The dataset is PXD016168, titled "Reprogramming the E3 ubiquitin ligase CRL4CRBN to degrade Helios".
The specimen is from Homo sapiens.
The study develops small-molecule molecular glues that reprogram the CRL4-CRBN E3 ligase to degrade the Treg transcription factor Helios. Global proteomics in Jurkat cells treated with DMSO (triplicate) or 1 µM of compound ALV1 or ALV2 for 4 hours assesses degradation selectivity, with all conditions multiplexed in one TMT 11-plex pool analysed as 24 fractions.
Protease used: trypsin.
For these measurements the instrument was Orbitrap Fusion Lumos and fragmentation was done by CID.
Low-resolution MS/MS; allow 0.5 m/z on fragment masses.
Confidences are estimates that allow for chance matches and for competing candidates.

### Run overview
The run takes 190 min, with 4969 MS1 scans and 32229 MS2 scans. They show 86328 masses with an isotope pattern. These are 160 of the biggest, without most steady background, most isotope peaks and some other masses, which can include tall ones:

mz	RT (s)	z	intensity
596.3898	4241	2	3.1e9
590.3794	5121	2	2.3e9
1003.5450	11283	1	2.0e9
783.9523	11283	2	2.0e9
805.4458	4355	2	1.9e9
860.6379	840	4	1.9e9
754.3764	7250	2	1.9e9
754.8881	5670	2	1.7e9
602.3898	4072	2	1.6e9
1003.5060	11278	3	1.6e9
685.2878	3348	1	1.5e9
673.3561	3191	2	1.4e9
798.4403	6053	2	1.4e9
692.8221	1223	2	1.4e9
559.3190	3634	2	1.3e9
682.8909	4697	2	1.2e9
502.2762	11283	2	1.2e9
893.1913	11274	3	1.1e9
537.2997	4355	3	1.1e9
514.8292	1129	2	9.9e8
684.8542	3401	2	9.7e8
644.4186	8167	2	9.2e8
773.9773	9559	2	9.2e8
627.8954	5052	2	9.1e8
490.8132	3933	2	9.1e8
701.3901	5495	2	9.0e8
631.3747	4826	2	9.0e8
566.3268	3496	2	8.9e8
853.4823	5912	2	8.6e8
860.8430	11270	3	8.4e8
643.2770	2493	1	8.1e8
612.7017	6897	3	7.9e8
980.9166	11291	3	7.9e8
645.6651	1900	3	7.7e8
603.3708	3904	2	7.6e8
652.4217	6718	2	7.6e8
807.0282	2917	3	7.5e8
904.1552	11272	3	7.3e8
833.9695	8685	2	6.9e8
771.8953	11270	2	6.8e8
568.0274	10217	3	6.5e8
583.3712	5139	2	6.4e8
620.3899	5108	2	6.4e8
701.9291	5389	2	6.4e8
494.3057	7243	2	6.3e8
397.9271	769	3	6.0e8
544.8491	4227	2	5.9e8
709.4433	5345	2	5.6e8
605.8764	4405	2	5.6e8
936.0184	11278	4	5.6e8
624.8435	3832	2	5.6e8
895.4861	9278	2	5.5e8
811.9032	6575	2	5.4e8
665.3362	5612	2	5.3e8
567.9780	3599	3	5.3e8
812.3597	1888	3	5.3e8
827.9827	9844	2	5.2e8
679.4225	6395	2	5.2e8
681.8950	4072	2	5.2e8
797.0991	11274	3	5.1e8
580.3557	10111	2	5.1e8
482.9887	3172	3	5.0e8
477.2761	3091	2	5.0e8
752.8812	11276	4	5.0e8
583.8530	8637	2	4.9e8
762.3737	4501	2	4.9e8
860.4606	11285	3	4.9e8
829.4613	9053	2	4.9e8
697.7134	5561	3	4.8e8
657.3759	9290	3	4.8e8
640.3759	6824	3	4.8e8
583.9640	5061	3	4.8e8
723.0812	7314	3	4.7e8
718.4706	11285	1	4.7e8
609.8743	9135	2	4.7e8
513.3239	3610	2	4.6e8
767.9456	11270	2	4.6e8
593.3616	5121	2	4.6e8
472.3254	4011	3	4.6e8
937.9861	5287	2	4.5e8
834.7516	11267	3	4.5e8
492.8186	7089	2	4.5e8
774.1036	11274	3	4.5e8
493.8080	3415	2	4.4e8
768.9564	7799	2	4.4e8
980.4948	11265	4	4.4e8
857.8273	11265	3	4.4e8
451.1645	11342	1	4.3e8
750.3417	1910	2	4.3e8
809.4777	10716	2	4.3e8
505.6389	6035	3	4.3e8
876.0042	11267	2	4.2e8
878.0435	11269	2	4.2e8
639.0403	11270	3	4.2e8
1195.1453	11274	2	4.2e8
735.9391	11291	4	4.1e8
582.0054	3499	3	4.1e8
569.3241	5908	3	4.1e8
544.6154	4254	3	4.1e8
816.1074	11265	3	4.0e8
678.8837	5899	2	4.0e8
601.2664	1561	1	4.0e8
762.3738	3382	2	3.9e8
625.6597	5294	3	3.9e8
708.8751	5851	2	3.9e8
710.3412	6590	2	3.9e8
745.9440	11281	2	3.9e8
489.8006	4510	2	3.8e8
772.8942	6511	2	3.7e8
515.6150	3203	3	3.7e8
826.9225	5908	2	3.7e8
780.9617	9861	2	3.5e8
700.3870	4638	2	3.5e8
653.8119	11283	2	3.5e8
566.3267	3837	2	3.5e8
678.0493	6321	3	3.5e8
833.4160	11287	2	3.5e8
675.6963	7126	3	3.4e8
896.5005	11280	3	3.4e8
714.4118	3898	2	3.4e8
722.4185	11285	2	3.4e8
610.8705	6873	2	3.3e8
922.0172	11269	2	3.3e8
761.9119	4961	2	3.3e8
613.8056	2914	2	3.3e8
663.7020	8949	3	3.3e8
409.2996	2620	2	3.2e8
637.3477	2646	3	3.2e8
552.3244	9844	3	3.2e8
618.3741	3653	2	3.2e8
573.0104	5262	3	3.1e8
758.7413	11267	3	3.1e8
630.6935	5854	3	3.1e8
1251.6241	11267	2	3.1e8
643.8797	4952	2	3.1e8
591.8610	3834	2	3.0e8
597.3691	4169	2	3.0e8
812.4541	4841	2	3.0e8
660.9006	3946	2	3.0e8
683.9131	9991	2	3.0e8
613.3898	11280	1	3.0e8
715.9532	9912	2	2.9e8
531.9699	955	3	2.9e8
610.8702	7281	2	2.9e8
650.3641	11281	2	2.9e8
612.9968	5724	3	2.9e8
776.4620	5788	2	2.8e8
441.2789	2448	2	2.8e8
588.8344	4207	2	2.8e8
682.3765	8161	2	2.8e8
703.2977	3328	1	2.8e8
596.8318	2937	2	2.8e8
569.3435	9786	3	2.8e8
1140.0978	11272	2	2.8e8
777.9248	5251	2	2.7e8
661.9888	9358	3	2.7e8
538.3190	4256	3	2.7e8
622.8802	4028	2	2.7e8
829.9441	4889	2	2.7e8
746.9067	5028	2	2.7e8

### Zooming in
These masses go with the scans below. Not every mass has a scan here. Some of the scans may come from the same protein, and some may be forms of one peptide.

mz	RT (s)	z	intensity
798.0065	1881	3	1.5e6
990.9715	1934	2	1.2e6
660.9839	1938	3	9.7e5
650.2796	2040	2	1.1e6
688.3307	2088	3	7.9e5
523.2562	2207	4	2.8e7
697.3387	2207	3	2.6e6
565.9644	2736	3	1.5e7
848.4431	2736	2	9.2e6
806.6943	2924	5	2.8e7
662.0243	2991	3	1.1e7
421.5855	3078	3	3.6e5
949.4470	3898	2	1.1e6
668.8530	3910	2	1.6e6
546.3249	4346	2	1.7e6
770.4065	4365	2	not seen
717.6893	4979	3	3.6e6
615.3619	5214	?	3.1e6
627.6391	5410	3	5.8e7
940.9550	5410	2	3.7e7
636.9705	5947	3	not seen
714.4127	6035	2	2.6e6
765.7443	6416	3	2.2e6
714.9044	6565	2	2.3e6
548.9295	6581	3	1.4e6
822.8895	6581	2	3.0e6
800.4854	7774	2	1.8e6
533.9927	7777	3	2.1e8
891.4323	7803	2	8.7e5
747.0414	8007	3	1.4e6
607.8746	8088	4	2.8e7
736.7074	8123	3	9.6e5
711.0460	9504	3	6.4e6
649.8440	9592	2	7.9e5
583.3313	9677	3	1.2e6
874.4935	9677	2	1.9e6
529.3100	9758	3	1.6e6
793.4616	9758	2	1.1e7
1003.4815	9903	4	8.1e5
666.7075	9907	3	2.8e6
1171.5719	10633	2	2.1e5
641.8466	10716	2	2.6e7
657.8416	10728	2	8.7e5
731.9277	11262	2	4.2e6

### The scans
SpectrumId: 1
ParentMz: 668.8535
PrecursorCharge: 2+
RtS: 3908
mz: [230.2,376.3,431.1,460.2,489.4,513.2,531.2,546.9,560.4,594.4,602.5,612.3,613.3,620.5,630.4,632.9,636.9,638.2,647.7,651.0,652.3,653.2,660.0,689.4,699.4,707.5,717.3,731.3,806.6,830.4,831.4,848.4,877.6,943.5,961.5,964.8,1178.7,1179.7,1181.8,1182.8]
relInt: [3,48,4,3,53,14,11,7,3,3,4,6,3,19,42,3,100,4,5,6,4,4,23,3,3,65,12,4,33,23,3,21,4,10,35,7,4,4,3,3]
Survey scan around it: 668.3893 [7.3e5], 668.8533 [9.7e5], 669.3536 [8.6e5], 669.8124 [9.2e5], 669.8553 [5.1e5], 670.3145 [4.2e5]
Peak annotations: {"y1": 376.3, "y2": 489.4, "y3": 620.5, "y4": 707.5, "y5": 806.6, "y6": 877.6, "y7": 964.8, "y8^2": 546.9, "b4": 460.2, "b5": 531.2, "b6": 630.4, "b7": 717.3, "b8": 848.4, "b9": 961.5, "b5-H2O": 513.2, "b6-H2O": 612.3, "b7-H2O": 699.4, "b8-H2O": 830.4, "b9-H2O": 943.5, "precursor-H2O^2": 660.0}
Top hit: DEQSAVSMLK(tmt) 99%
Source protein: Spectrin beta chain, non-erythrocytic 1 (SPTBN1, Q01082)

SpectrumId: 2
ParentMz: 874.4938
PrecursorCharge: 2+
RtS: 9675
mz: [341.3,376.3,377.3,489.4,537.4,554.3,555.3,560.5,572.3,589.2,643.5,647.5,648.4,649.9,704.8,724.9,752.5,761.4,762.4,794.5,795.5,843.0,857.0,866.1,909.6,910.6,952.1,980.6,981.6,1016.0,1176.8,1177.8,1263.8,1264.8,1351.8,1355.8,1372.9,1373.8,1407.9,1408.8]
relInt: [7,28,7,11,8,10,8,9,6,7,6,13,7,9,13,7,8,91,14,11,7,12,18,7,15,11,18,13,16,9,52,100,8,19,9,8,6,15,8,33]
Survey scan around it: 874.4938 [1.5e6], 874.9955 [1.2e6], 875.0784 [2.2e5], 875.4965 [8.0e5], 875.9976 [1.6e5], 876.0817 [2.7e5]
Peak annotations: {"y1": 376.3, "y2": 489.4, "y3": 560.5, "y4": 647.5, "y5": 794.5, "y6": 909.6, "y7": 980.6, "y9": 1176.8, "y9^2": 589.2, "y10": 1263.8, "y12": 1407.9, "y12^2": 704.8, "y13^2": 761.4, "b3": 341.3, "b6": 572.3, "b14": 1372.9, "b6-H2O": 554.3, "b14-NH3": 1355.8, "y1+i": 377.3, "y4+i": 648.4, "y6+i": 910.6}
Top hit: NIIGSSPVADFSAIK(tmt) 99%
Source protein: Epidermal growth factor receptor substrate 15 (EPS15, P42566)

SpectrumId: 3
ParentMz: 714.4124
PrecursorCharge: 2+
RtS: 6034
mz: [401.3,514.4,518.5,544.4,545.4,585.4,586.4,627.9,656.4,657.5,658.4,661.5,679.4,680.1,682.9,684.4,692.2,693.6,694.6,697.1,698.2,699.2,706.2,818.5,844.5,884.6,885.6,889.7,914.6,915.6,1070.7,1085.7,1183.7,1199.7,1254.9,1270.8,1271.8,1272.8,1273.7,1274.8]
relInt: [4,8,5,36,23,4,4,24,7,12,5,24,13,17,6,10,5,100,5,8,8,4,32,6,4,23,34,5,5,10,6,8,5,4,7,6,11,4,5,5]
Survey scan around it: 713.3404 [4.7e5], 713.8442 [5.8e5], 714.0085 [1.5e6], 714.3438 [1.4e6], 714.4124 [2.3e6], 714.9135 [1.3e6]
Peak annotations: {"y5": 544.4, "y9": 914.6, "b2": 401.3, "b3": 514.4, "b4": 585.4, "b5": 656.4, "b7": 884.6}
Top hit: (tmt)-NGLAALDANIAR 90%
Source protein: Coiled-coil domain-containing protein 14 (CCDC14, Q49A88)

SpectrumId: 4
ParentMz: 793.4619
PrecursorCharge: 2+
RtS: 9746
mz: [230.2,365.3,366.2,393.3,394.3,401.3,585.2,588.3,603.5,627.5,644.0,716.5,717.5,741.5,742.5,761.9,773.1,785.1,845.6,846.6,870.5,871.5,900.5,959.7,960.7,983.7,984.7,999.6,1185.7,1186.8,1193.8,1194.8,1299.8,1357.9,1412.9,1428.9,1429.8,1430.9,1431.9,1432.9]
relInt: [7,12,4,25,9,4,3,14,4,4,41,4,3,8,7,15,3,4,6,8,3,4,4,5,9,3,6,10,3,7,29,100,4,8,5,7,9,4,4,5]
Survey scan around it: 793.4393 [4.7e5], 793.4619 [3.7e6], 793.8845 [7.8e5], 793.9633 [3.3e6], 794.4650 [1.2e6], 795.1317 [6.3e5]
Peak annotations: {"y3": 401.3, "y5": 627.5, "y6": 741.5, "y7": 870.5, "y8": 983.7, "y10": 1193.8, "b1": 393.3, "b3": 603.5, "b4": 716.5, "b5": 845.6, "b6": 959.7, "b8": 1185.7, "y10-H2O^2": 588.3, "a1": 365.3, "b1+i": 394.3}
Top hit: (tmt)-YPILENPEILR 99%
Source protein: Cyclin-H (CCNH, P51946)

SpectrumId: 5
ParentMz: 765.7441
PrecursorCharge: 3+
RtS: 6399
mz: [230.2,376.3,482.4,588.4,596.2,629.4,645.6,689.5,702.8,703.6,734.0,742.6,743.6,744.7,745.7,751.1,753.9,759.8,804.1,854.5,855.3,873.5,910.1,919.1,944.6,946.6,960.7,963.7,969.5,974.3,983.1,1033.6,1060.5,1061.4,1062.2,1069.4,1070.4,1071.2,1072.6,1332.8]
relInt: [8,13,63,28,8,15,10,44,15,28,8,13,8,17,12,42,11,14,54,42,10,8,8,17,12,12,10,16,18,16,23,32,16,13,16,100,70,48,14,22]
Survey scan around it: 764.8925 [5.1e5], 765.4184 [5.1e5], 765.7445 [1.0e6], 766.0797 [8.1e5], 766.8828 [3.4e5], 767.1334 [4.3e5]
Peak annotations: {"y1": 376.3, "y6": 963.7, "y6^2": 482.4, "y12^2": 804.1, "y13^2": 854.5, "y14^2": 919.1, "y15^2": 983.1, "b2^2": 230.2, "b3": 588.4, "b4": 689.5, "b6": 873.5, "b7": 944.6, "b8": 1072.6, "b10": 1332.8, "b15^2": 960.7, "y3-NH3": 629.4, "y4-NH3": 742.6, "y6-NH3": 946.6, "y14-H2O^2": 910.1, "y15-H2O^2": 974.3, "y4-NH3+i": 743.6}
Top hit: (tmt)-TQETPSAQMEGFLNRK(tmt) 99%
Source protein: Spectrin beta chain, non-erythrocytic 1 (SPTBN1, Q01082)

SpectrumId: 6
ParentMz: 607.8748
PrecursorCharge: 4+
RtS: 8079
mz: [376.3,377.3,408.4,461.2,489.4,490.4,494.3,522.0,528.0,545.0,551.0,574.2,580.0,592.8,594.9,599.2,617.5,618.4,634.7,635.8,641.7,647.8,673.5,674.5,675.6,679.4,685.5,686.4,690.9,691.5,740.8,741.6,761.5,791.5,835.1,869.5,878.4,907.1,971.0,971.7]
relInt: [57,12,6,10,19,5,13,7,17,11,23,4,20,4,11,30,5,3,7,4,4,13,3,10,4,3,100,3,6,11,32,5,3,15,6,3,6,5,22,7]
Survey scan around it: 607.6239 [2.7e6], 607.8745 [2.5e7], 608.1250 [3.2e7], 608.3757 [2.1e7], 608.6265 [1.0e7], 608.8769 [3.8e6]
Peak annotations: {"y1": 376.3, "y2": 489.4, "y3": 617.5, "y4": 674.5, "y5": 761.5, "b3^2": 408.4, "b8^2": 690.9, "b9^2": 740.8, "b14^2": 971.0, "y1+i": 377.3, "y2+i": 490.4, "y3+i": 618.4, "y4+i": 675.6}
Top hit: (tmt)-DLK(tmt)PQNILVTSSGQIK(tmt) 99%
Source protein: Cyclin-dependent kinase 6 (CDK6, Q00534)

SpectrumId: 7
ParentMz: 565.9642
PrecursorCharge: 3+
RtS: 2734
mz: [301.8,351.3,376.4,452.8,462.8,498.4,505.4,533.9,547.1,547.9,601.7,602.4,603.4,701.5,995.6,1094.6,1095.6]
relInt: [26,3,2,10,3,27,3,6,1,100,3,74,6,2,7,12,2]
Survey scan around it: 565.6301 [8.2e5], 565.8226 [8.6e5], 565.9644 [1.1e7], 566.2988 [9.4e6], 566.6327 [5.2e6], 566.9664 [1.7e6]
Peak annotations: {"y1": 376.4, "y2": 505.4, "y3": 602.4, "y3^2": 301.8, "y4": 701.5, "y4^2": 351.3, "b5^2": 462.8, "b6": 995.6, "b6^2": 498.4, "b7": 1094.6, "b7^2": 547.9, "y3+i": 603.4, "b7+i": 1095.6}
Top hit: (tmt)-DYQQC(cam)AVPEK(tmt) 90%
Source protein: AMSH-like protease (STAMBPL1, Q96FJ0)

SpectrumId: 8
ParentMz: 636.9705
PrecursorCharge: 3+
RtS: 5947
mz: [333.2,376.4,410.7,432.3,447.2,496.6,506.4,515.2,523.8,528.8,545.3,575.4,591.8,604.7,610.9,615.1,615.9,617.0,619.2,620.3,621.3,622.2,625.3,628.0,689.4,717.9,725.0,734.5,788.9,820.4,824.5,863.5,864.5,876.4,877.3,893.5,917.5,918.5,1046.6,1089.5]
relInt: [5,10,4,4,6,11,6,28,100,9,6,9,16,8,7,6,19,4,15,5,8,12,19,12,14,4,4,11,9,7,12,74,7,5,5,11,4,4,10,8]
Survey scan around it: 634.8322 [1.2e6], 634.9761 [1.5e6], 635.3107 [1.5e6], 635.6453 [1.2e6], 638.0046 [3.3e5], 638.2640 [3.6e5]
Peak annotations: {"y3": 333.2, "y5": 575.4, "y6": 689.4, "y7": 820.4, "y7^2": 410.7, "y9": 1046.6, "y9^2": 523.8, "b2": 506.4, "b3": 621.3, "b4": 734.5, "b5": 863.5, "b5^2": 432.3, "b7": 1089.5, "b7^2": 545.3, "b8^2": 610.9, "b10^2": 725.0, "b11^2": 788.9, "b12^2": 824.5, "b5+i": 864.5}
Top hit: (tmt)-FES(fo)LEPEMNNQASR 90%
Source protein: Spectrin beta chain, non-erythrocytic 1 (SPTBN1, Q01082)

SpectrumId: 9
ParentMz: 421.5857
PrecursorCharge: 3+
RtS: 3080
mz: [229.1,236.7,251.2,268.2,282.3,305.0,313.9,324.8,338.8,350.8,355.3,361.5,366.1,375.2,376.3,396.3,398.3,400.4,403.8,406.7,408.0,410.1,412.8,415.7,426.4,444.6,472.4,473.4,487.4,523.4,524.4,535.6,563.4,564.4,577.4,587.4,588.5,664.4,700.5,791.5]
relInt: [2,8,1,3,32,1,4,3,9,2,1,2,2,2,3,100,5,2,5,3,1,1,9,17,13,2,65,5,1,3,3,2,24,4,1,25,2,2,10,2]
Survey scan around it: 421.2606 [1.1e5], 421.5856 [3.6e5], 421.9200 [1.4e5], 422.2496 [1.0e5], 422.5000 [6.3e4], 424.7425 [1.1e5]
Peak annotations: {"y3": 375.2, "y4": 472.4, "y4^2": 236.7, "y5": 587.4, "y6": 700.5, "y6^2": 350.8, "b2": 426.4, "b3": 563.4, "b3^2": 282.3, "b4^2": 338.8, "b5": 791.5, "b5^2": 396.3, "a2": 398.3, "precursor-H2O^3": 415.7, "y4+i": 473.4, "b3+i": 564.4, "y5+i": 588.5}
Top hit: (tmt)-PVHIDPISR 99%
Source protein: RNA-binding protein 12B (RBM12B, Q8IXT5)

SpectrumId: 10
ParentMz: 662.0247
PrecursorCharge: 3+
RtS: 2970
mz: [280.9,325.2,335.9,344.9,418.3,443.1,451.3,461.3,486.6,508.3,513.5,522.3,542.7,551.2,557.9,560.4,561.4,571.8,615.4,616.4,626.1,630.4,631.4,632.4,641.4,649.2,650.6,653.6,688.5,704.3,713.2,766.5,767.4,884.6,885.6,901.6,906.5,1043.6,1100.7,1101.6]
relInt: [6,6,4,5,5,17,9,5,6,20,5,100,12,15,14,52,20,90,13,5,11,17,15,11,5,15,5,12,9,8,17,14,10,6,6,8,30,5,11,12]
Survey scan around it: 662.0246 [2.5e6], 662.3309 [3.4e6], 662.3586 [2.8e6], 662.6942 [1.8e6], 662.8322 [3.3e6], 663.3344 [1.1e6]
Peak annotations: {"y3": 560.4, "y3^2": 280.9, "y4": 688.5, "y4^2": 344.9, "y6": 884.6, "y6^2": 443.1, "y7^2": 486.6, "b3": 461.3, "b9": 1100.7, "b9^2": 551.2, "b11^2": 649.2, "b12^2": 713.2, "b5-H2O": 641.4, "b7-H2O^2": 418.3, "y3+i": 561.4}
Top hit: (tmt)-GSSPTPPC(cam)SPVQPSK(tmt) 90%
Source protein: Double-stranded RNA-binding protein Staufen homolog 2 (STAU2, Q9NUL3)

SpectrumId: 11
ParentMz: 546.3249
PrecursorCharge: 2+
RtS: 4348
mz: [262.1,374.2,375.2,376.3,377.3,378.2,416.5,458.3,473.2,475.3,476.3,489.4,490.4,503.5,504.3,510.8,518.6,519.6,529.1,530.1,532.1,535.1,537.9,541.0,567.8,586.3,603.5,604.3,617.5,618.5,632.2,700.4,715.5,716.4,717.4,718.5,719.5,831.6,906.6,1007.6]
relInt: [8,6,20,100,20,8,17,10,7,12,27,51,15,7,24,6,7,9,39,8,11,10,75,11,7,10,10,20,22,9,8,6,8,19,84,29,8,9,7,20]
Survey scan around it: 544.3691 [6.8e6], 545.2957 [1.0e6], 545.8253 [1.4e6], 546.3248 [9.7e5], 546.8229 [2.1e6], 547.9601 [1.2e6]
Peak annotations: {"y2": 262.1, "y3": 375.2, "y6": 715.5, "b3": 604.3, "b4": 717.4, "b3-H2O": 586.3, "b4-NH3": 700.4, "b4+i": 718.5}
Top hit: (tmt)-M(ox)INIISR 95%
Source protein: Arginine--tRNA ligase, cytoplasmic (RARS1, P54136)

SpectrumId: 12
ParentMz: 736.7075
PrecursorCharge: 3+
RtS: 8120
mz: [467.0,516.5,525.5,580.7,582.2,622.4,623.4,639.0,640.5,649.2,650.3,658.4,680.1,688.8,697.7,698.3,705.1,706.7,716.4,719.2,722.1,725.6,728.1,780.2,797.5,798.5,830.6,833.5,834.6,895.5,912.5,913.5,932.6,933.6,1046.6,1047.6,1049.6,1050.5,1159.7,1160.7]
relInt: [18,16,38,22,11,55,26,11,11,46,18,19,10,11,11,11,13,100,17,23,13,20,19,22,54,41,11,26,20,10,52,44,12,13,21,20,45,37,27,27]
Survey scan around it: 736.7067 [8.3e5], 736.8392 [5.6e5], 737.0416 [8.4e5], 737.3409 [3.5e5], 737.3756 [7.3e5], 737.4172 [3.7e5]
Peak annotations: {"y6": 797.5, "y7": 912.5, "y8": 1049.6, "y8^2": 525.5, "y10^2": 639.0, "y11^2": 688.8, "b4": 622.4, "b6": 833.5, "b7": 932.6, "b7^2": 467.0, "b8": 1046.6, "b9": 1159.7, "b9^2": 580.7, "b10^2": 649.2, "b11^2": 706.7, "b12^2": 780.2, "b13^2": 830.6, "y8-H2O^2": 516.5, "b4+i": 623.4, "y8+i": 1050.5}
Top hit: (tmt)-TAGYPNVNIHN(deam)FTTSWR 98%
Source protein: Spectrin beta chain, non-erythrocytic 1 (SPTBN1, Q01082)

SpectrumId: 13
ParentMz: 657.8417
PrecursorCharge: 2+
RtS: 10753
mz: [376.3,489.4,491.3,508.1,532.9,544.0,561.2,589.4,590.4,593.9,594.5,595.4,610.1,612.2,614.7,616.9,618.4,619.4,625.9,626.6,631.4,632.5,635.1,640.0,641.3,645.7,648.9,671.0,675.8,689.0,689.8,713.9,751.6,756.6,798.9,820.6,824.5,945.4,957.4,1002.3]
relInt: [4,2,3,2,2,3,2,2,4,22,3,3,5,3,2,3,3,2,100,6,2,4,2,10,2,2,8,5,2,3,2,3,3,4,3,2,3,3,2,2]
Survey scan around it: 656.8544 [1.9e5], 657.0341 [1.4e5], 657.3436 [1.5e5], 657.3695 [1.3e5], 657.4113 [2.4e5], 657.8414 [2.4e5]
Peak annotations: {"precursor-H2O^2": 648.9}
Top hit: (tmt)-DM(ox)M(ox)FQLLR 60% / another sequence or form 40%
Source protein: Cyclin-dependent kinase 6 (CDK6, Q00534), if the peptide is right

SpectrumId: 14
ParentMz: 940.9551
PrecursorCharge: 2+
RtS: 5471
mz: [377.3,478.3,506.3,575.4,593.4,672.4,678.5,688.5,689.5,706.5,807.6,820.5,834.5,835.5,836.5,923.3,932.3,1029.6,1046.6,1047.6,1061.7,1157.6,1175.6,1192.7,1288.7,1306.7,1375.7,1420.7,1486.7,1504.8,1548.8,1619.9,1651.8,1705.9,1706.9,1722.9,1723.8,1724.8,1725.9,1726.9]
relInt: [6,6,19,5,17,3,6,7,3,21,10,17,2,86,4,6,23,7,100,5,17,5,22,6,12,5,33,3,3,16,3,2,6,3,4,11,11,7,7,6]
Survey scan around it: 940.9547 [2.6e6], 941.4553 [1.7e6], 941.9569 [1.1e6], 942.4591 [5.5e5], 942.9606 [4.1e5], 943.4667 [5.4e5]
Compared with scan 8, this peptide measures about 27.99 Da lighter. Shared peaks include that scan's b2, y7 and y9. Moved by the same mass: scan 8's b3 to 593.4, b4 to 706.5, b5 to 835.5, b7 to 1061.7.
Peak annotations: {"y7": 820.5, "y9": 1046.6, "y10": 1175.6, "y11": 1288.7, "y12": 1375.7, "y13": 1504.8, "b1": 377.3, "b2": 506.3, "b3": 593.4, "b4": 706.5, "b5": 835.5, "b7": 1061.7, "b8": 1192.7, "b9": 1306.7, "b10": 1420.7, "b11": 1548.8, "b12": 1619.9, "b13": 1706.9, "y6-NH3": 672.4, "y9-NH3": 1029.6, "y10-H2O": 1157.6, "y13-H2O": 1486.7, "b4-H2O": 688.5, "a2": 478.3, "a4": 678.5, "a5": 807.6, "precursor-H2O^2": 932.3, "b5+i": 836.5, "y9+i": 1047.6}
Top hit: (tmt)-FESLEPEMNNQASR 99%
Source protein: Spectrin beta chain, non-erythrocytic 1 (SPTBN1, Q01082)

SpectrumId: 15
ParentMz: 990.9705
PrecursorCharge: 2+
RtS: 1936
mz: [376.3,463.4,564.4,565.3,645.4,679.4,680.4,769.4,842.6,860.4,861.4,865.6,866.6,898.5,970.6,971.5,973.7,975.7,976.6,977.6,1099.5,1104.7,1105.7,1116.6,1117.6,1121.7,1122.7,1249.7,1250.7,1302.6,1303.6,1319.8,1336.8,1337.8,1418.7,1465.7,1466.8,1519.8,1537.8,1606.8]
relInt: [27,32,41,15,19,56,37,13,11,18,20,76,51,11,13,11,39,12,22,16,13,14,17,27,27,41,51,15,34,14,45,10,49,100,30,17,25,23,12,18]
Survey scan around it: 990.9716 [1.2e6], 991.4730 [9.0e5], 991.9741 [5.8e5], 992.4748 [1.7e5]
Peak annotations: {"y1": 376.3, "y2": 463.4, "y3": 564.4, "y4": 679.4, "y5": 865.6, "y7": 1121.7, "y8": 1249.7, "y9": 1336.8, "y10": 1465.7, "b6": 645.4, "b8": 860.4, "b10": 1116.6, "b11": 1302.6, "y6-H2O": 975.7, "y6-NH3": 976.6, "y7-NH3": 1104.7, "y9-NH3": 1319.8, "y11-NH3": 1519.8, "b9-H2O": 970.6, "b10-NH3": 1099.5, "y3+i": 565.3, "y5+i": 866.6, "y6-NH3+i": 977.6}
Top hit: VSEEAESQQQWDTSK(tmt) 99%
Source protein: Spectrin beta chain, non-erythrocytic 1 (SPTBN1, Q01082)

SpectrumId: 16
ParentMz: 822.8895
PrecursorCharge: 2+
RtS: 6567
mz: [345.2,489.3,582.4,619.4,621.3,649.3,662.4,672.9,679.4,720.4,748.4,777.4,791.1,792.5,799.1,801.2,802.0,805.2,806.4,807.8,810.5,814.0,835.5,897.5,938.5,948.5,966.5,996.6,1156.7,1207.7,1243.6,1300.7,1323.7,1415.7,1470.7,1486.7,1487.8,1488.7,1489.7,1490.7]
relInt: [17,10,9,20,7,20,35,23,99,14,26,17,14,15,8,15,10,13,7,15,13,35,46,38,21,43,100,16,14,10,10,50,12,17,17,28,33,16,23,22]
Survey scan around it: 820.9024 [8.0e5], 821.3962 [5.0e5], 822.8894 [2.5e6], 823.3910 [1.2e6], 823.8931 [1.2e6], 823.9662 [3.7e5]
Peak annotations: {"y4": 582.4, "y5": 679.4, "y6": 810.5, "y7": 897.5, "y8": 996.6, "y9": 1156.7, "y10": 1243.6, "y11": 1300.7, "b1": 345.2, "b3": 489.3, "b4": 649.3, "b5": 748.4, "b6": 835.5, "b7": 966.5, "b10": 1323.7, "b11": 1470.7, "y5-NH3": 662.4, "y6-H2O": 792.5, "b7-H2O": 948.5, "a4": 621.3, "a5": 720.4, "precursor-H2O^2": 814.0}
Top hit: (tmt)-DGSC(cam)VSMPPYFR 99%
Source protein: Folylpolyglutamate synthase, mitochondrial (FPGS, Q05932)

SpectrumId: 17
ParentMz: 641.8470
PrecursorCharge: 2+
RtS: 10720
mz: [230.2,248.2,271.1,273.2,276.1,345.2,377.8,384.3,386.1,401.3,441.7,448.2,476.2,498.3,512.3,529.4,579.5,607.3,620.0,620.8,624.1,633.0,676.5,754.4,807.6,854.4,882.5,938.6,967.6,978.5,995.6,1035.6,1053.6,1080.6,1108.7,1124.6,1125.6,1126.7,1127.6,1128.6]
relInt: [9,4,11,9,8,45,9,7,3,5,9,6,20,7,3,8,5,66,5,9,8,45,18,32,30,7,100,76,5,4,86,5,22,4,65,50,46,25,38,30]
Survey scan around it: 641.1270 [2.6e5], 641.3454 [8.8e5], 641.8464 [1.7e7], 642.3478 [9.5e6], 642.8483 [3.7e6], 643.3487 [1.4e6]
Peak annotations: {"y3": 401.3, "y4": 529.4, "y5": 676.5, "y6": 807.6, "y7": 938.6, "b1": 345.2, "b2": 476.2, "b3": 607.3, "b4": 754.4, "b5": 882.5, "b6": 995.6, "b7": 1108.7, "y3-NH3": 384.3, "b6-NH3": 978.5, "a2": 448.2, "a3": 579.5, "a6": 967.6, "a7": 1080.6, "precursor-H2O^2": 633.0}
Top hit: (tmt)-DMMFQLLR 99%
Source protein: Cyclin-dependent kinase 6 (CDK6, Q00534)

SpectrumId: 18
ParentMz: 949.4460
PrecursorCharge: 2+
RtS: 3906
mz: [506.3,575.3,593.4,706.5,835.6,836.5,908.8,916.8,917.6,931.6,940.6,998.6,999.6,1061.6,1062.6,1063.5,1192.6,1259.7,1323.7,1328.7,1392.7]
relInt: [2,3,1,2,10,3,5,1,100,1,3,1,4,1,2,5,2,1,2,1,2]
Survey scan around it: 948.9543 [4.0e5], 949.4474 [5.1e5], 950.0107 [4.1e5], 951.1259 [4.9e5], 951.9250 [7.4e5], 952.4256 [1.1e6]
Compared with scan 14, the neutral mass is about 16.98 Da heavier. The peaks in common include that scan's b2, b3, b4, b5 and b7. Shifted by that mass: scan 14's b9 to 1323.7, y9 to 1063.5, y10 to 1192.6, y12 to 1392.7.
Peak annotations: {"y9": 1063.5, "y10": 1192.6, "y12": 1392.7, "b2": 506.3, "b3": 593.4, "b4": 706.5, "b5": 835.6, "b7": 1061.6, "b9": 1323.7, "precursor-H2O^2": 940.6, "b5+i": 836.5}
Top hit: (tmt)-FESLEPEM(ox)N(deam)NQASR 80% / another sequence or form 20%
Source protein: Spectrin beta chain, non-erythrocytic 1 (SPTBN1, Q01082), if the peptide is right

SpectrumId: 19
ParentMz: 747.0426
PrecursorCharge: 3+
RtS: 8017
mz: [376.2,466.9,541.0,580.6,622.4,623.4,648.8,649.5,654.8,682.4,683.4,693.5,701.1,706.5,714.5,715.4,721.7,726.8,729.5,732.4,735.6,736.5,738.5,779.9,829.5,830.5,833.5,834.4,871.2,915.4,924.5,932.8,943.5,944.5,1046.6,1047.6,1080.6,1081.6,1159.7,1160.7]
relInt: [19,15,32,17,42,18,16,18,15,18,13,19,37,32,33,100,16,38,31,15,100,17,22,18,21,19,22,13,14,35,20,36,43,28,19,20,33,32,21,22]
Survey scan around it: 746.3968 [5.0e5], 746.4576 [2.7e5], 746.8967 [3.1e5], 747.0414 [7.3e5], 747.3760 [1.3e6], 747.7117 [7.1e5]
Compared with scan 12, this peptide measures about 31.01 Da heavier. Shared peaks include that scan's b4, b6, b7^2, b8, b9, b9^2, b10^2 and b12^2. Moved by the same mass, divided by the ion's charge: scan 12's y7 to 943.5, y8 to 1080.6, y8^2 to 541.0, y10^2 to 654.8.
Peak annotations: {"y5": 682.4, "y6": 829.5, "y7": 943.5, "y8": 1080.6, "y8^2": 541.0, "y10^2": 654.8, "b4": 622.4, "b6": 833.5, "b7^2": 466.9, "b8": 1046.6, "b9": 1159.7, "b9^2": 580.6, "b10^2": 648.8, "b12^2": 779.9, "y2-NH3": 376.2, "b4+i": 623.4, "b6+i": 834.4, "y7+i": 944.5}
Top hit: (tmt)-TAGYPNVNIHNFTTSW(diox)R 85% / another sequence or form 15%
Source protein: Spectrin beta chain, non-erythrocytic 1 (SPTBN1, Q01082)

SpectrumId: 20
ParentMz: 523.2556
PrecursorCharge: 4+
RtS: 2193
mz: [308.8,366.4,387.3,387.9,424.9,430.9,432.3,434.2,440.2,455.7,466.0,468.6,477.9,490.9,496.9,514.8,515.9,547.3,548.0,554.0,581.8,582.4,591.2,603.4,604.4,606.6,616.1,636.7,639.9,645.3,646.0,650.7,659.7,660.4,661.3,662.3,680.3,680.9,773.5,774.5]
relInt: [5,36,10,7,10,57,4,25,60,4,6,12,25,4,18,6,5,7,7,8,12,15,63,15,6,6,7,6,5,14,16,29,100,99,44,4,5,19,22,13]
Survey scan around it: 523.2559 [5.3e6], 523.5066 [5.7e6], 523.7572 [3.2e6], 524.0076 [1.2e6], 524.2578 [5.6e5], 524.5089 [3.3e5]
Peak annotations: {"y3": 432.3, "y5": 603.4, "y6": 660.4, "y7": 773.5, "y7^2": 387.3, "y8^2": 455.7, "y11^2": 645.3, "b3^2": 308.8, "b4^2": 366.4, "b6^2": 466.0, "b7^2": 547.3, "b8^2": 591.2, "b9^2": 659.7, "b9^3": 440.2, "b10^3": 477.9, "b11^3": 496.9, "b8-H2O^2": 581.8, "y5+i": 604.4, "y6+i": 661.3, "y7+i": 774.5}
Top hit: (tmt)-DRDDAQYSHLGGNWAR 99%
Source protein: T-cell surface glycoprotein CD3 delta chain (CD3D, P04234)

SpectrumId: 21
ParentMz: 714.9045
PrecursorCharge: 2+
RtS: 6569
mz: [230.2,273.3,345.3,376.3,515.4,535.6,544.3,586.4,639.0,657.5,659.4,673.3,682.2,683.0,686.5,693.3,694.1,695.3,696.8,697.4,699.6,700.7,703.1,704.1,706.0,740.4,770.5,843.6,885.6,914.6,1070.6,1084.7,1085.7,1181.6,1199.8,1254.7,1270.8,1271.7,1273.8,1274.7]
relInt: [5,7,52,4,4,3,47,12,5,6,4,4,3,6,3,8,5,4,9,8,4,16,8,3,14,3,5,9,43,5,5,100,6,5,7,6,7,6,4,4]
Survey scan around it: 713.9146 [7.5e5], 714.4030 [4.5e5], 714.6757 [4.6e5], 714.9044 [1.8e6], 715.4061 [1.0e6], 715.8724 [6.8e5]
Peak annotations: {"y5": 544.3, "y6": 659.4, "y8": 843.6, "y9": 914.6, "y11": 1084.7, "b1": 345.3, "b3": 515.4, "b4": 586.4, "b5": 657.5, "b6": 770.5, "b7": 885.6, "b9": 1070.6, "b11": 1254.7, "precursor-H2O^2": 706.0, "y11+i": 1085.7}
Top hit: (tmt)-N(deam)GLAALDANIAR 99%
Source protein: Coiled-coil domain-containing protein 14 (CCDC14, Q49A88)

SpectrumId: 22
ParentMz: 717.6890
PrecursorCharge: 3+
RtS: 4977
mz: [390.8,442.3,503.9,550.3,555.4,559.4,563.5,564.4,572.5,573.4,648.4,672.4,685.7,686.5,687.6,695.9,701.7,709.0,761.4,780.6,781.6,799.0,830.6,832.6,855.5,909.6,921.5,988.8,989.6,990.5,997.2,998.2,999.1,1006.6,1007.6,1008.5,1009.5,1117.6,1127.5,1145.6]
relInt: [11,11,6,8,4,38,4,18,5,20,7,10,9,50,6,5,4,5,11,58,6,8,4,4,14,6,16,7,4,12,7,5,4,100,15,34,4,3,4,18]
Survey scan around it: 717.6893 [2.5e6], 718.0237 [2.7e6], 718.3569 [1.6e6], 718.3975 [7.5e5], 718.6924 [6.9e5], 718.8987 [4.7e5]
Peak annotations: {"y4": 442.3, "y5": 555.4, "y7": 780.6, "y7^2": 390.8, "y8": 909.6, "y9": 1006.6, "y9^2": 503.9, "y10^2": 572.5, "y12^2": 695.9, "y14^2": 832.6, "b3": 648.4, "b4": 761.4, "b5": 921.5, "b6": 1008.5, "b7": 1145.6, "b7^2": 573.4, "b9^2": 686.5, "b11^2": 799.0, "b12^2": 855.5, "y10-H2O^2": 563.5, "b6-H2O": 990.5, "b7-H2O": 1127.5, "a7": 1117.6, "y7+i": 781.6, "y9+i": 1007.6, "b6+i": 1009.5}
Top hit: (tmt)-EEC(cam)IC(cam)SHPEPQLPGLR 99%
Source protein: Migration and invasion-inhibitory protein (MIIP, Q5JXC2)

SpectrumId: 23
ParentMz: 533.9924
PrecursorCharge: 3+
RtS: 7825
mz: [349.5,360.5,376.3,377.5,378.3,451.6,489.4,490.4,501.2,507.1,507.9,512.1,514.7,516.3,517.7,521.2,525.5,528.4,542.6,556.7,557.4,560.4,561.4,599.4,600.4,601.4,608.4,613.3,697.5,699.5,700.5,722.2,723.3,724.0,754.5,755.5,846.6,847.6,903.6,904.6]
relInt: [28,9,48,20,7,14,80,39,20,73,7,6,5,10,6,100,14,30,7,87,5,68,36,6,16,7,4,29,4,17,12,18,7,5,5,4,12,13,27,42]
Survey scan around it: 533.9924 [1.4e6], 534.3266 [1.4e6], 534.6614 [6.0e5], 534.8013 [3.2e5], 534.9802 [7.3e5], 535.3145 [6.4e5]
Peak annotations: {"y1": 376.3, "y2": 489.4, "y3": 560.4, "y4": 697.5, "y4^2": 349.5, "y5": 754.5, "y6^2": 451.6, "y7^2": 501.2, "b3": 600.4, "b4": 699.5, "b5": 846.6, "b6": 903.6, "b7^2": 521.2, "b8^2": 556.7, "b9^2": 613.3, "precursor-H2O^3": 528.4, "b3+i": 601.4}
Top hit: (tmt)-LQEVFGHAIK(tmt) 99%
Source protein: Arginine--tRNA ligase, cytoplasmic (RARS1, P54136)

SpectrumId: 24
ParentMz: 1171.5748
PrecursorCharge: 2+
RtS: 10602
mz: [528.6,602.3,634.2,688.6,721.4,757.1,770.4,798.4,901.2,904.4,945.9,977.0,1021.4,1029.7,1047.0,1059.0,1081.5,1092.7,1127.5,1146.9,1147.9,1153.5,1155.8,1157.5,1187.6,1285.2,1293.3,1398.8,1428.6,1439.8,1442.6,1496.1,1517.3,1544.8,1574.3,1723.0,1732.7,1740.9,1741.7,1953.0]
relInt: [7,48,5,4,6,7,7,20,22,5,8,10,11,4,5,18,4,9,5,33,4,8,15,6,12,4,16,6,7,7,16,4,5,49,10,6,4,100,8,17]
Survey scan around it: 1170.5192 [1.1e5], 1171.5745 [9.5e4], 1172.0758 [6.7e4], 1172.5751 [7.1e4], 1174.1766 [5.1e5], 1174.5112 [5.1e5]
Peak annotations: {"y7": 904.4, "y10": 1187.6, "y13": 1544.8, "y15": 1740.9, "y17": 1953.0, "y17^2": 977.0, "b3": 602.3, "b5": 798.4, "b8": 1155.8, "y15-H2O": 1723.0, "a5": 770.4}
Top hit: (tmt)-C(cam)PDPVPMEPSVVEVIC(cam)ER 90%
Source protein: Vacuolar protein sorting-associated protein 51 homolog (VPS51, Q9UID3)

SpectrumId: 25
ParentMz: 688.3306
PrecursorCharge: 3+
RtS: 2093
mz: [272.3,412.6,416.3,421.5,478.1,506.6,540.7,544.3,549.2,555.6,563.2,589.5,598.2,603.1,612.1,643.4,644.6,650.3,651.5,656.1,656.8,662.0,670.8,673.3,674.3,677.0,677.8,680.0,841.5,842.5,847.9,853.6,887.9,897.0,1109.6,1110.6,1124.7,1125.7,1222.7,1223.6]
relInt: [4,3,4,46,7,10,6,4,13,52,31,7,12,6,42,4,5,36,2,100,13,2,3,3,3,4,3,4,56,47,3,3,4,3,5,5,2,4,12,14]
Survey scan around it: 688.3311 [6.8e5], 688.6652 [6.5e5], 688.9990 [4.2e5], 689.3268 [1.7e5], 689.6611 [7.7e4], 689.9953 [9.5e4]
Peak annotations: {"y2": 272.3, "y6": 673.3, "y8": 841.5, "y8^2": 421.5, "y11": 1125.7, "b4": 643.4, "b8": 1109.6, "b8^2": 555.6, "b9": 1222.7, "b9^2": 612.1, "y13-H3PO4^2": 662.0, "b9-H3PO4": 1124.7, "y10^2 or b8-H3PO4^2": 506.6, "b9-H3PO4^2 or y11^2": 563.2, "precursor-H3PO4^3": 656.1}
Top hit: (tmt)-GEQVS(ph)QNGLPAEQGSPR 95%
Source protein: Spectrin beta chain, non-erythrocytic 1 (SPTBN1, Q01082)

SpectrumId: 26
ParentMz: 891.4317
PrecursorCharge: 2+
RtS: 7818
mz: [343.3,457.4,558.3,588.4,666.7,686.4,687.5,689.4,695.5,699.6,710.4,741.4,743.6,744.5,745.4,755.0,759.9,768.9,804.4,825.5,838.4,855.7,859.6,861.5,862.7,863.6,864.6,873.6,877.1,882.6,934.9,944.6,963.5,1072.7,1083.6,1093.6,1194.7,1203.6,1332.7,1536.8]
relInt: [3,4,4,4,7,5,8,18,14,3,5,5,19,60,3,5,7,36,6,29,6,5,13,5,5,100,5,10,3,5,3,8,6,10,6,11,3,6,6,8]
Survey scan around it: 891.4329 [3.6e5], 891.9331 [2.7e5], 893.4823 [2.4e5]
Relative to scan 5, this peptide measures about 513.36 Da lighter. Shared peaks include that scan's b3, b4, b6, b7, b8 and b10.
Peak annotations: {"y6": 710.4, "y7": 838.4, "y10": 1093.6, "y11": 1194.7, "b3": 588.4, "b4": 689.4, "b6": 873.6, "b7": 944.6, "b8": 1072.7, "b9": 1203.6, "b10": 1332.7, "b12": 1536.8, "b6-H2O": 855.7, "precursor-H2O^2": 882.6}
Top hit: (tmt)-TQETPSAQMEGFLN 99%
Source protein: Spectrin beta chain, non-erythrocytic 1 (SPTBN1, Q01082)

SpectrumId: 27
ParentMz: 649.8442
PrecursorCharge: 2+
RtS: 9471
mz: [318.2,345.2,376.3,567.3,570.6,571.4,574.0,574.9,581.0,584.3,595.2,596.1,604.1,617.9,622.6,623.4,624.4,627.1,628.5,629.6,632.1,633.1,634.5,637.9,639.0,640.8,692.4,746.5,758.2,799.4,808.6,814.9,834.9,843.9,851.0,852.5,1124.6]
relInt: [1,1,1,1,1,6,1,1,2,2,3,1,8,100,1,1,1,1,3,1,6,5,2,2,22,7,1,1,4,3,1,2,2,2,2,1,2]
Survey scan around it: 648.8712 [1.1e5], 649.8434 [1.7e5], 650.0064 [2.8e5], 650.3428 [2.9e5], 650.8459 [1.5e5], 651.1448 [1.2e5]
Peak annotations: {"a3": 595.2, "precursor-H2O^2": 640.8}
Top hit: (tmt)-DMM(ox)FQLLR 55% / (tmt)-DM(ox)MFQLLR 35%
The fragments leave the site open.
Source protein: Cyclin-dependent kinase 6 (CDK6, Q00534)

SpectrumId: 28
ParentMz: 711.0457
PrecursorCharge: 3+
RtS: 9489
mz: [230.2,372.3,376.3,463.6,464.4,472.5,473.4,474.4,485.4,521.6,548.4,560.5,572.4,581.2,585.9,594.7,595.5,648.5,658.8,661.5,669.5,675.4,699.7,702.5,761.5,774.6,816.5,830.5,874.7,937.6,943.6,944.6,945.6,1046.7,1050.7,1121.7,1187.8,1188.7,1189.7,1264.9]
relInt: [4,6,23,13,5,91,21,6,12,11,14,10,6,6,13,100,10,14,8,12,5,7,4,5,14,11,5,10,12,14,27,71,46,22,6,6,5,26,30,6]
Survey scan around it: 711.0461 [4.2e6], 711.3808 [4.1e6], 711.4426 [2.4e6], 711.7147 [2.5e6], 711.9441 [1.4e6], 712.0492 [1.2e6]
Peak annotations: {"y1": 376.3, "y2": 473.4, "y3": 560.5, "y4": 675.4, "y7": 943.6, "y7^2": 472.5, "y9": 1187.8, "b3": 572.4, "b4": 669.5, "b5": 816.5, "b6": 944.6, "b7^2": 521.6, "b8": 1188.7, "y7-H2O^2": 463.6, "y9^2 or b8^2": 594.7, "y2+i": 474.4, "b6+i": 945.6}
Top hit: (tmt)-LNDPFQPFPGNDSPK(tmt) 99%
Source protein: Epidermal growth factor receptor substrate 15 (EPS15, P42566)

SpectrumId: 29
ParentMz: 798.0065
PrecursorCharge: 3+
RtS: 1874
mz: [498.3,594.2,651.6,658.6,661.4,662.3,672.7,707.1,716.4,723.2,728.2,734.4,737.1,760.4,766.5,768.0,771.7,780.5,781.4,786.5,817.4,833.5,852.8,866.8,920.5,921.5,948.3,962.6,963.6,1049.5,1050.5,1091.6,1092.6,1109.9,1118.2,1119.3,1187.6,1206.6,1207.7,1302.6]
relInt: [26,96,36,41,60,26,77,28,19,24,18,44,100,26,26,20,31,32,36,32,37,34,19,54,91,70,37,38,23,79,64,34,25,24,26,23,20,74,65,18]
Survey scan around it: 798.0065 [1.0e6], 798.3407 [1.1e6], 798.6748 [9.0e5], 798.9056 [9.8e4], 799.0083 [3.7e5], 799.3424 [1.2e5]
Peak annotations: {"y3": 498.3, "y4": 661.4, "y5": 760.4, "y6": 920.5, "y7": 1049.5, "y9^2": 651.6, "y11^2": 780.5, "b6": 734.4, "b7": 833.5, "b8": 962.6, "b9": 1091.6, "b10": 1206.6, "b11^2": 672.7, "b12^2": 737.1, "b14^2": 866.8, "b15^2": 948.3, "b17^2": 1109.9, "y10-H2O^2": 707.1, "y4+i": 662.3, "b8+i": 963.6, "y7+i": 1050.5, "b9+i": 1092.6, "b10+i": 1207.7}
Top hit: (tmt)-ESSGSGVEEDHEC(cam)VYC(cam)YR 99%
Source protein: Migration and invasion-inhibitory protein (MIIP, Q5JXC2)

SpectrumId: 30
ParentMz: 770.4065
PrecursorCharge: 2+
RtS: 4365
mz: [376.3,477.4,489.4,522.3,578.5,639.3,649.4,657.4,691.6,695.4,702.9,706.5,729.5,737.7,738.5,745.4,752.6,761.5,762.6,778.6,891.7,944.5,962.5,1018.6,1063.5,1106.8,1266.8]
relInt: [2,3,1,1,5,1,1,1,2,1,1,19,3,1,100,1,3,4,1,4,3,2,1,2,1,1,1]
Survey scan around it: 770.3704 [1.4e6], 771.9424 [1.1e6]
Peak annotations: {"y1": 376.3, "y2": 477.4, "y3": 578.5, "y4": 691.6, "y5": 778.6, "y6": 891.7, "b5": 649.4, "b9": 1063.5, "b8-H2O": 944.5}
Top hit: C(cam)IC(cam)SQLSLTTK(tmt) 90%
Source protein: Secernin-1 (SCRN1, Q12765)

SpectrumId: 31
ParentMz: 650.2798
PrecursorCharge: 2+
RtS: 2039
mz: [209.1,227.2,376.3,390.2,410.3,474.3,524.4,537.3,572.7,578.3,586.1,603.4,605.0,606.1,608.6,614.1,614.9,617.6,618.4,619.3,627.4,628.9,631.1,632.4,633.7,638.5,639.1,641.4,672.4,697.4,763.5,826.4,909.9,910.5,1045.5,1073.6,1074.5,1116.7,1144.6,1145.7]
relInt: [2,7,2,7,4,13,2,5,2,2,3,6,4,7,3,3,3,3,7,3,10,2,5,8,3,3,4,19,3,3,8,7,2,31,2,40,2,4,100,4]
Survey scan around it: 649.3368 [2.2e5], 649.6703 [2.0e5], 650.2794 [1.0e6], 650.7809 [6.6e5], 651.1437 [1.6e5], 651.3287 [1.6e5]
Peak annotations: {"y2": 227.2, "y3": 390.2, "y4": 537.3, "y5": 697.4, "y6": 826.4, "b2": 474.3, "b3": 603.4, "b4": 763.5, "b5": 910.5, "b6": 1073.6, "b7": 1144.6, "y2-H2O": 209.1, "a6": 1045.5, "precursor-H2O^2": 641.4, "b6+i": 1074.5, "b7+i": 1145.7}
Top hit: (tmt)-EDEC(cam)FYAH 99%
Source protein: Zinc finger CCCH domain-containing protein 7A (ZC3H7A, Q8IWR0)

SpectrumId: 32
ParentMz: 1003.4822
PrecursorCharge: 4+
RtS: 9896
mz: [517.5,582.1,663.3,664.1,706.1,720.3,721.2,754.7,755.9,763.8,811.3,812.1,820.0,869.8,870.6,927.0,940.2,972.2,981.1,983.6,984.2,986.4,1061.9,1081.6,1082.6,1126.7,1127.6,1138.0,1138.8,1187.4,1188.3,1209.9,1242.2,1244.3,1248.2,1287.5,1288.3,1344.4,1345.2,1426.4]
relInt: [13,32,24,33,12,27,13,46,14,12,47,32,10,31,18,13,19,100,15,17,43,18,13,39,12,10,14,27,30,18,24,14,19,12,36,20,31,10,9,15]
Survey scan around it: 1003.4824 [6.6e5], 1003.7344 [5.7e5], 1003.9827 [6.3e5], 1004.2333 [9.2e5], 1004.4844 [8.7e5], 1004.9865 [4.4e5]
Peak annotations: {"y21^2": 1138.0, "y22^2": 1187.4, "b6^2": 517.5, "b7^2": 582.1, "b8^2": 663.3, "b10^2": 763.8, "b11^2": 820.0, "b12^2": 869.8}
Top hit: (tmt)-C(cam)LYTHEEYISLVLNSGSGLSHDYANQSVQEDPR 90%
Source protein: DDB1- and CUL4-associated factor 5 (DCAF5, Q96JK2)

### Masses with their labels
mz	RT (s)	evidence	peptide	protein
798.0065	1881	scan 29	(tmt)-ESSGSGVEEDHEC(cam)VYC(cam)YR	MIIP
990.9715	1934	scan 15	VSEEAESQQQWDTSK(tmt)	SPTBN1
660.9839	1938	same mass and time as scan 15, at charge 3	VSEEAESQQQWDTSK(tmt)	SPTBN1
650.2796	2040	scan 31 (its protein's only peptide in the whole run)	(tmt)-EDEC(cam)FYAH	ZC3H7A (rests on one peptide)
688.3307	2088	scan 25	(tmt)-GEQVS(ph)QNGLPAEQGSPR	SPTBN1
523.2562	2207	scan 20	(tmt)-DRDDAQYSHLGGNWAR	CD3D
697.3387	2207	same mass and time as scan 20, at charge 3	(tmt)-DRDDAQYSHLGGNWAR	CD3D
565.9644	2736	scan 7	(tmt)-DYQQC(cam)AVPEK(tmt)	STAMBPL1
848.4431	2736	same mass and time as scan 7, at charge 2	(tmt)-DYQQC(cam)AVPEK(tmt)	STAMBPL1
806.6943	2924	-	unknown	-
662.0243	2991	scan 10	(tmt)-GSSPTPPC(cam)SPVQPSK(tmt)	STAU2
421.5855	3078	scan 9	(tmt)-PVHIDPISR	RBM12B
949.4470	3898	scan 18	(tmt)-FESLEPEM(ox)N(deam)NQASR (uncertain)	SPTBN1, if the peptide is right
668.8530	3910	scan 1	DEQSAVSMLK(tmt)	SPTBN1
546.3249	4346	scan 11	(tmt)-M(ox)INIISR	RARS1
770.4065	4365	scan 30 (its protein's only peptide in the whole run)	C(cam)IC(cam)SQLSLTTK(tmt)	SCRN1 (rests on one peptide)
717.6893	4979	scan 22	(tmt)-EEC(cam)IC(cam)SHPEPQLPGLR	MIIP
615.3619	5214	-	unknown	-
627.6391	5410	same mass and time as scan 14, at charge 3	(tmt)-FESLEPEMNNQASR	SPTBN1
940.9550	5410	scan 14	(tmt)-FESLEPEMNNQASR	SPTBN1
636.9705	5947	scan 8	(tmt)-FES(fo)LEPEMNNQASR	SPTBN1
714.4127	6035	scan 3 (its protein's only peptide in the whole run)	(tmt)-NGLAALDANIAR	CCDC14 (rests on one peptide)
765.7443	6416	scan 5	(tmt)-TQETPSAQMEGFLNRK(tmt)	SPTBN1
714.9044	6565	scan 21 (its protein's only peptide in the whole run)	(tmt)-N(deam)GLAALDANIAR	CCDC14 (rests on one peptide)
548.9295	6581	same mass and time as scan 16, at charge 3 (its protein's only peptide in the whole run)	(tmt)-DGSC(cam)VSMPPYFR	FPGS (rests on one peptide)
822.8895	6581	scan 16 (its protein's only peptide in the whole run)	(tmt)-DGSC(cam)VSMPPYFR	FPGS (rests on one peptide)
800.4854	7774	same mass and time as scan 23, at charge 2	(tmt)-LQEVFGHAIK(tmt)	RARS1
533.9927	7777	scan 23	(tmt)-LQEVFGHAIK(tmt)	RARS1
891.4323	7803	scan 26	(tmt)-TQETPSAQMEGFLN	SPTBN1
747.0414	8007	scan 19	(tmt)-TAGYPNVNIHNFTTSW(diox)R	SPTBN1
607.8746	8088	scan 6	(tmt)-DLK(tmt)PQNILVTSSGQIK(tmt)	CDK6
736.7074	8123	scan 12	(tmt)-TAGYPNVNIHN(deam)FTTSWR	SPTBN1
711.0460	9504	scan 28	(tmt)-LNDPFQPFPGNDSPK(tmt)	EPS15
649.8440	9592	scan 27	(tmt)-DMM(ox)FQLLR (site uncertain)	CDK6
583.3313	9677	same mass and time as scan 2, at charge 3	NIIGSSPVADFSAIK(tmt)	EPS15
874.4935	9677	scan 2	NIIGSSPVADFSAIK(tmt)	EPS15
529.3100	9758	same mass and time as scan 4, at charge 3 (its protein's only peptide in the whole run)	(tmt)-YPILENPEILR	CCNH (rests on one peptide)
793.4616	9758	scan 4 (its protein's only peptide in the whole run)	(tmt)-YPILENPEILR	CCNH (rests on one peptide)
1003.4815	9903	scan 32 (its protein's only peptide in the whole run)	(tmt)-C(cam)LYTHEEYISLVLNSGSGLSHDYANQSVQEDPR	DCAF5 (rests on one peptide)
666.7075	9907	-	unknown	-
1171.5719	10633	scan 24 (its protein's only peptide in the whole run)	(tmt)-C(cam)PDPVPMEPSVVEVIC(cam)ER	VPS51 (rests on one peptide)
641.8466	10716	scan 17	(tmt)-DMMFQLLR	CDK6
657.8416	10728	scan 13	(tmt)-DM(ox)M(ox)FQLLR (uncertain)	CDK6, if the peptide is right
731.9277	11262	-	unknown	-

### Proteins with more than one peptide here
- Scans 1, 5, 8, 12, 14, 15, 19, 25 and 26: 7 peptides of Spectrin beta chain, non-erythrocytic 1 (SPTBN1, Q01082). These scans cover residues 187-203, 891-904, 1623-1632, 2109-2140 and 2192-2207 of its 2364 residues. Scan 18 may belong here too.
- Scans 2 and 28: 2 peptides of Epidermal growth factor receptor substrate 15 (EPS15, P42566). These scans cover residues 319-333 and 802-816 of its 896 residues.
- Scans 6, 17 and 27: 2 peptides of Cyclin-dependent kinase 6 (CDK6, Q00534). These scans cover residues 124-131 and 145-160 of its 326 residues. Scan 13 may belong here too.
- Scans 11 and 23: 2 peptides of Arginine--tRNA ligase, cytoplasmic (RARS1, P54136). These scans cover residues 73-89 of its 660 residues.
- Scans 22 and 29: 2 peptides of Migration and invasion-inhibitory protein (MIIP, Q5JXC2). These scans cover residues 211-244 of its 388 residues.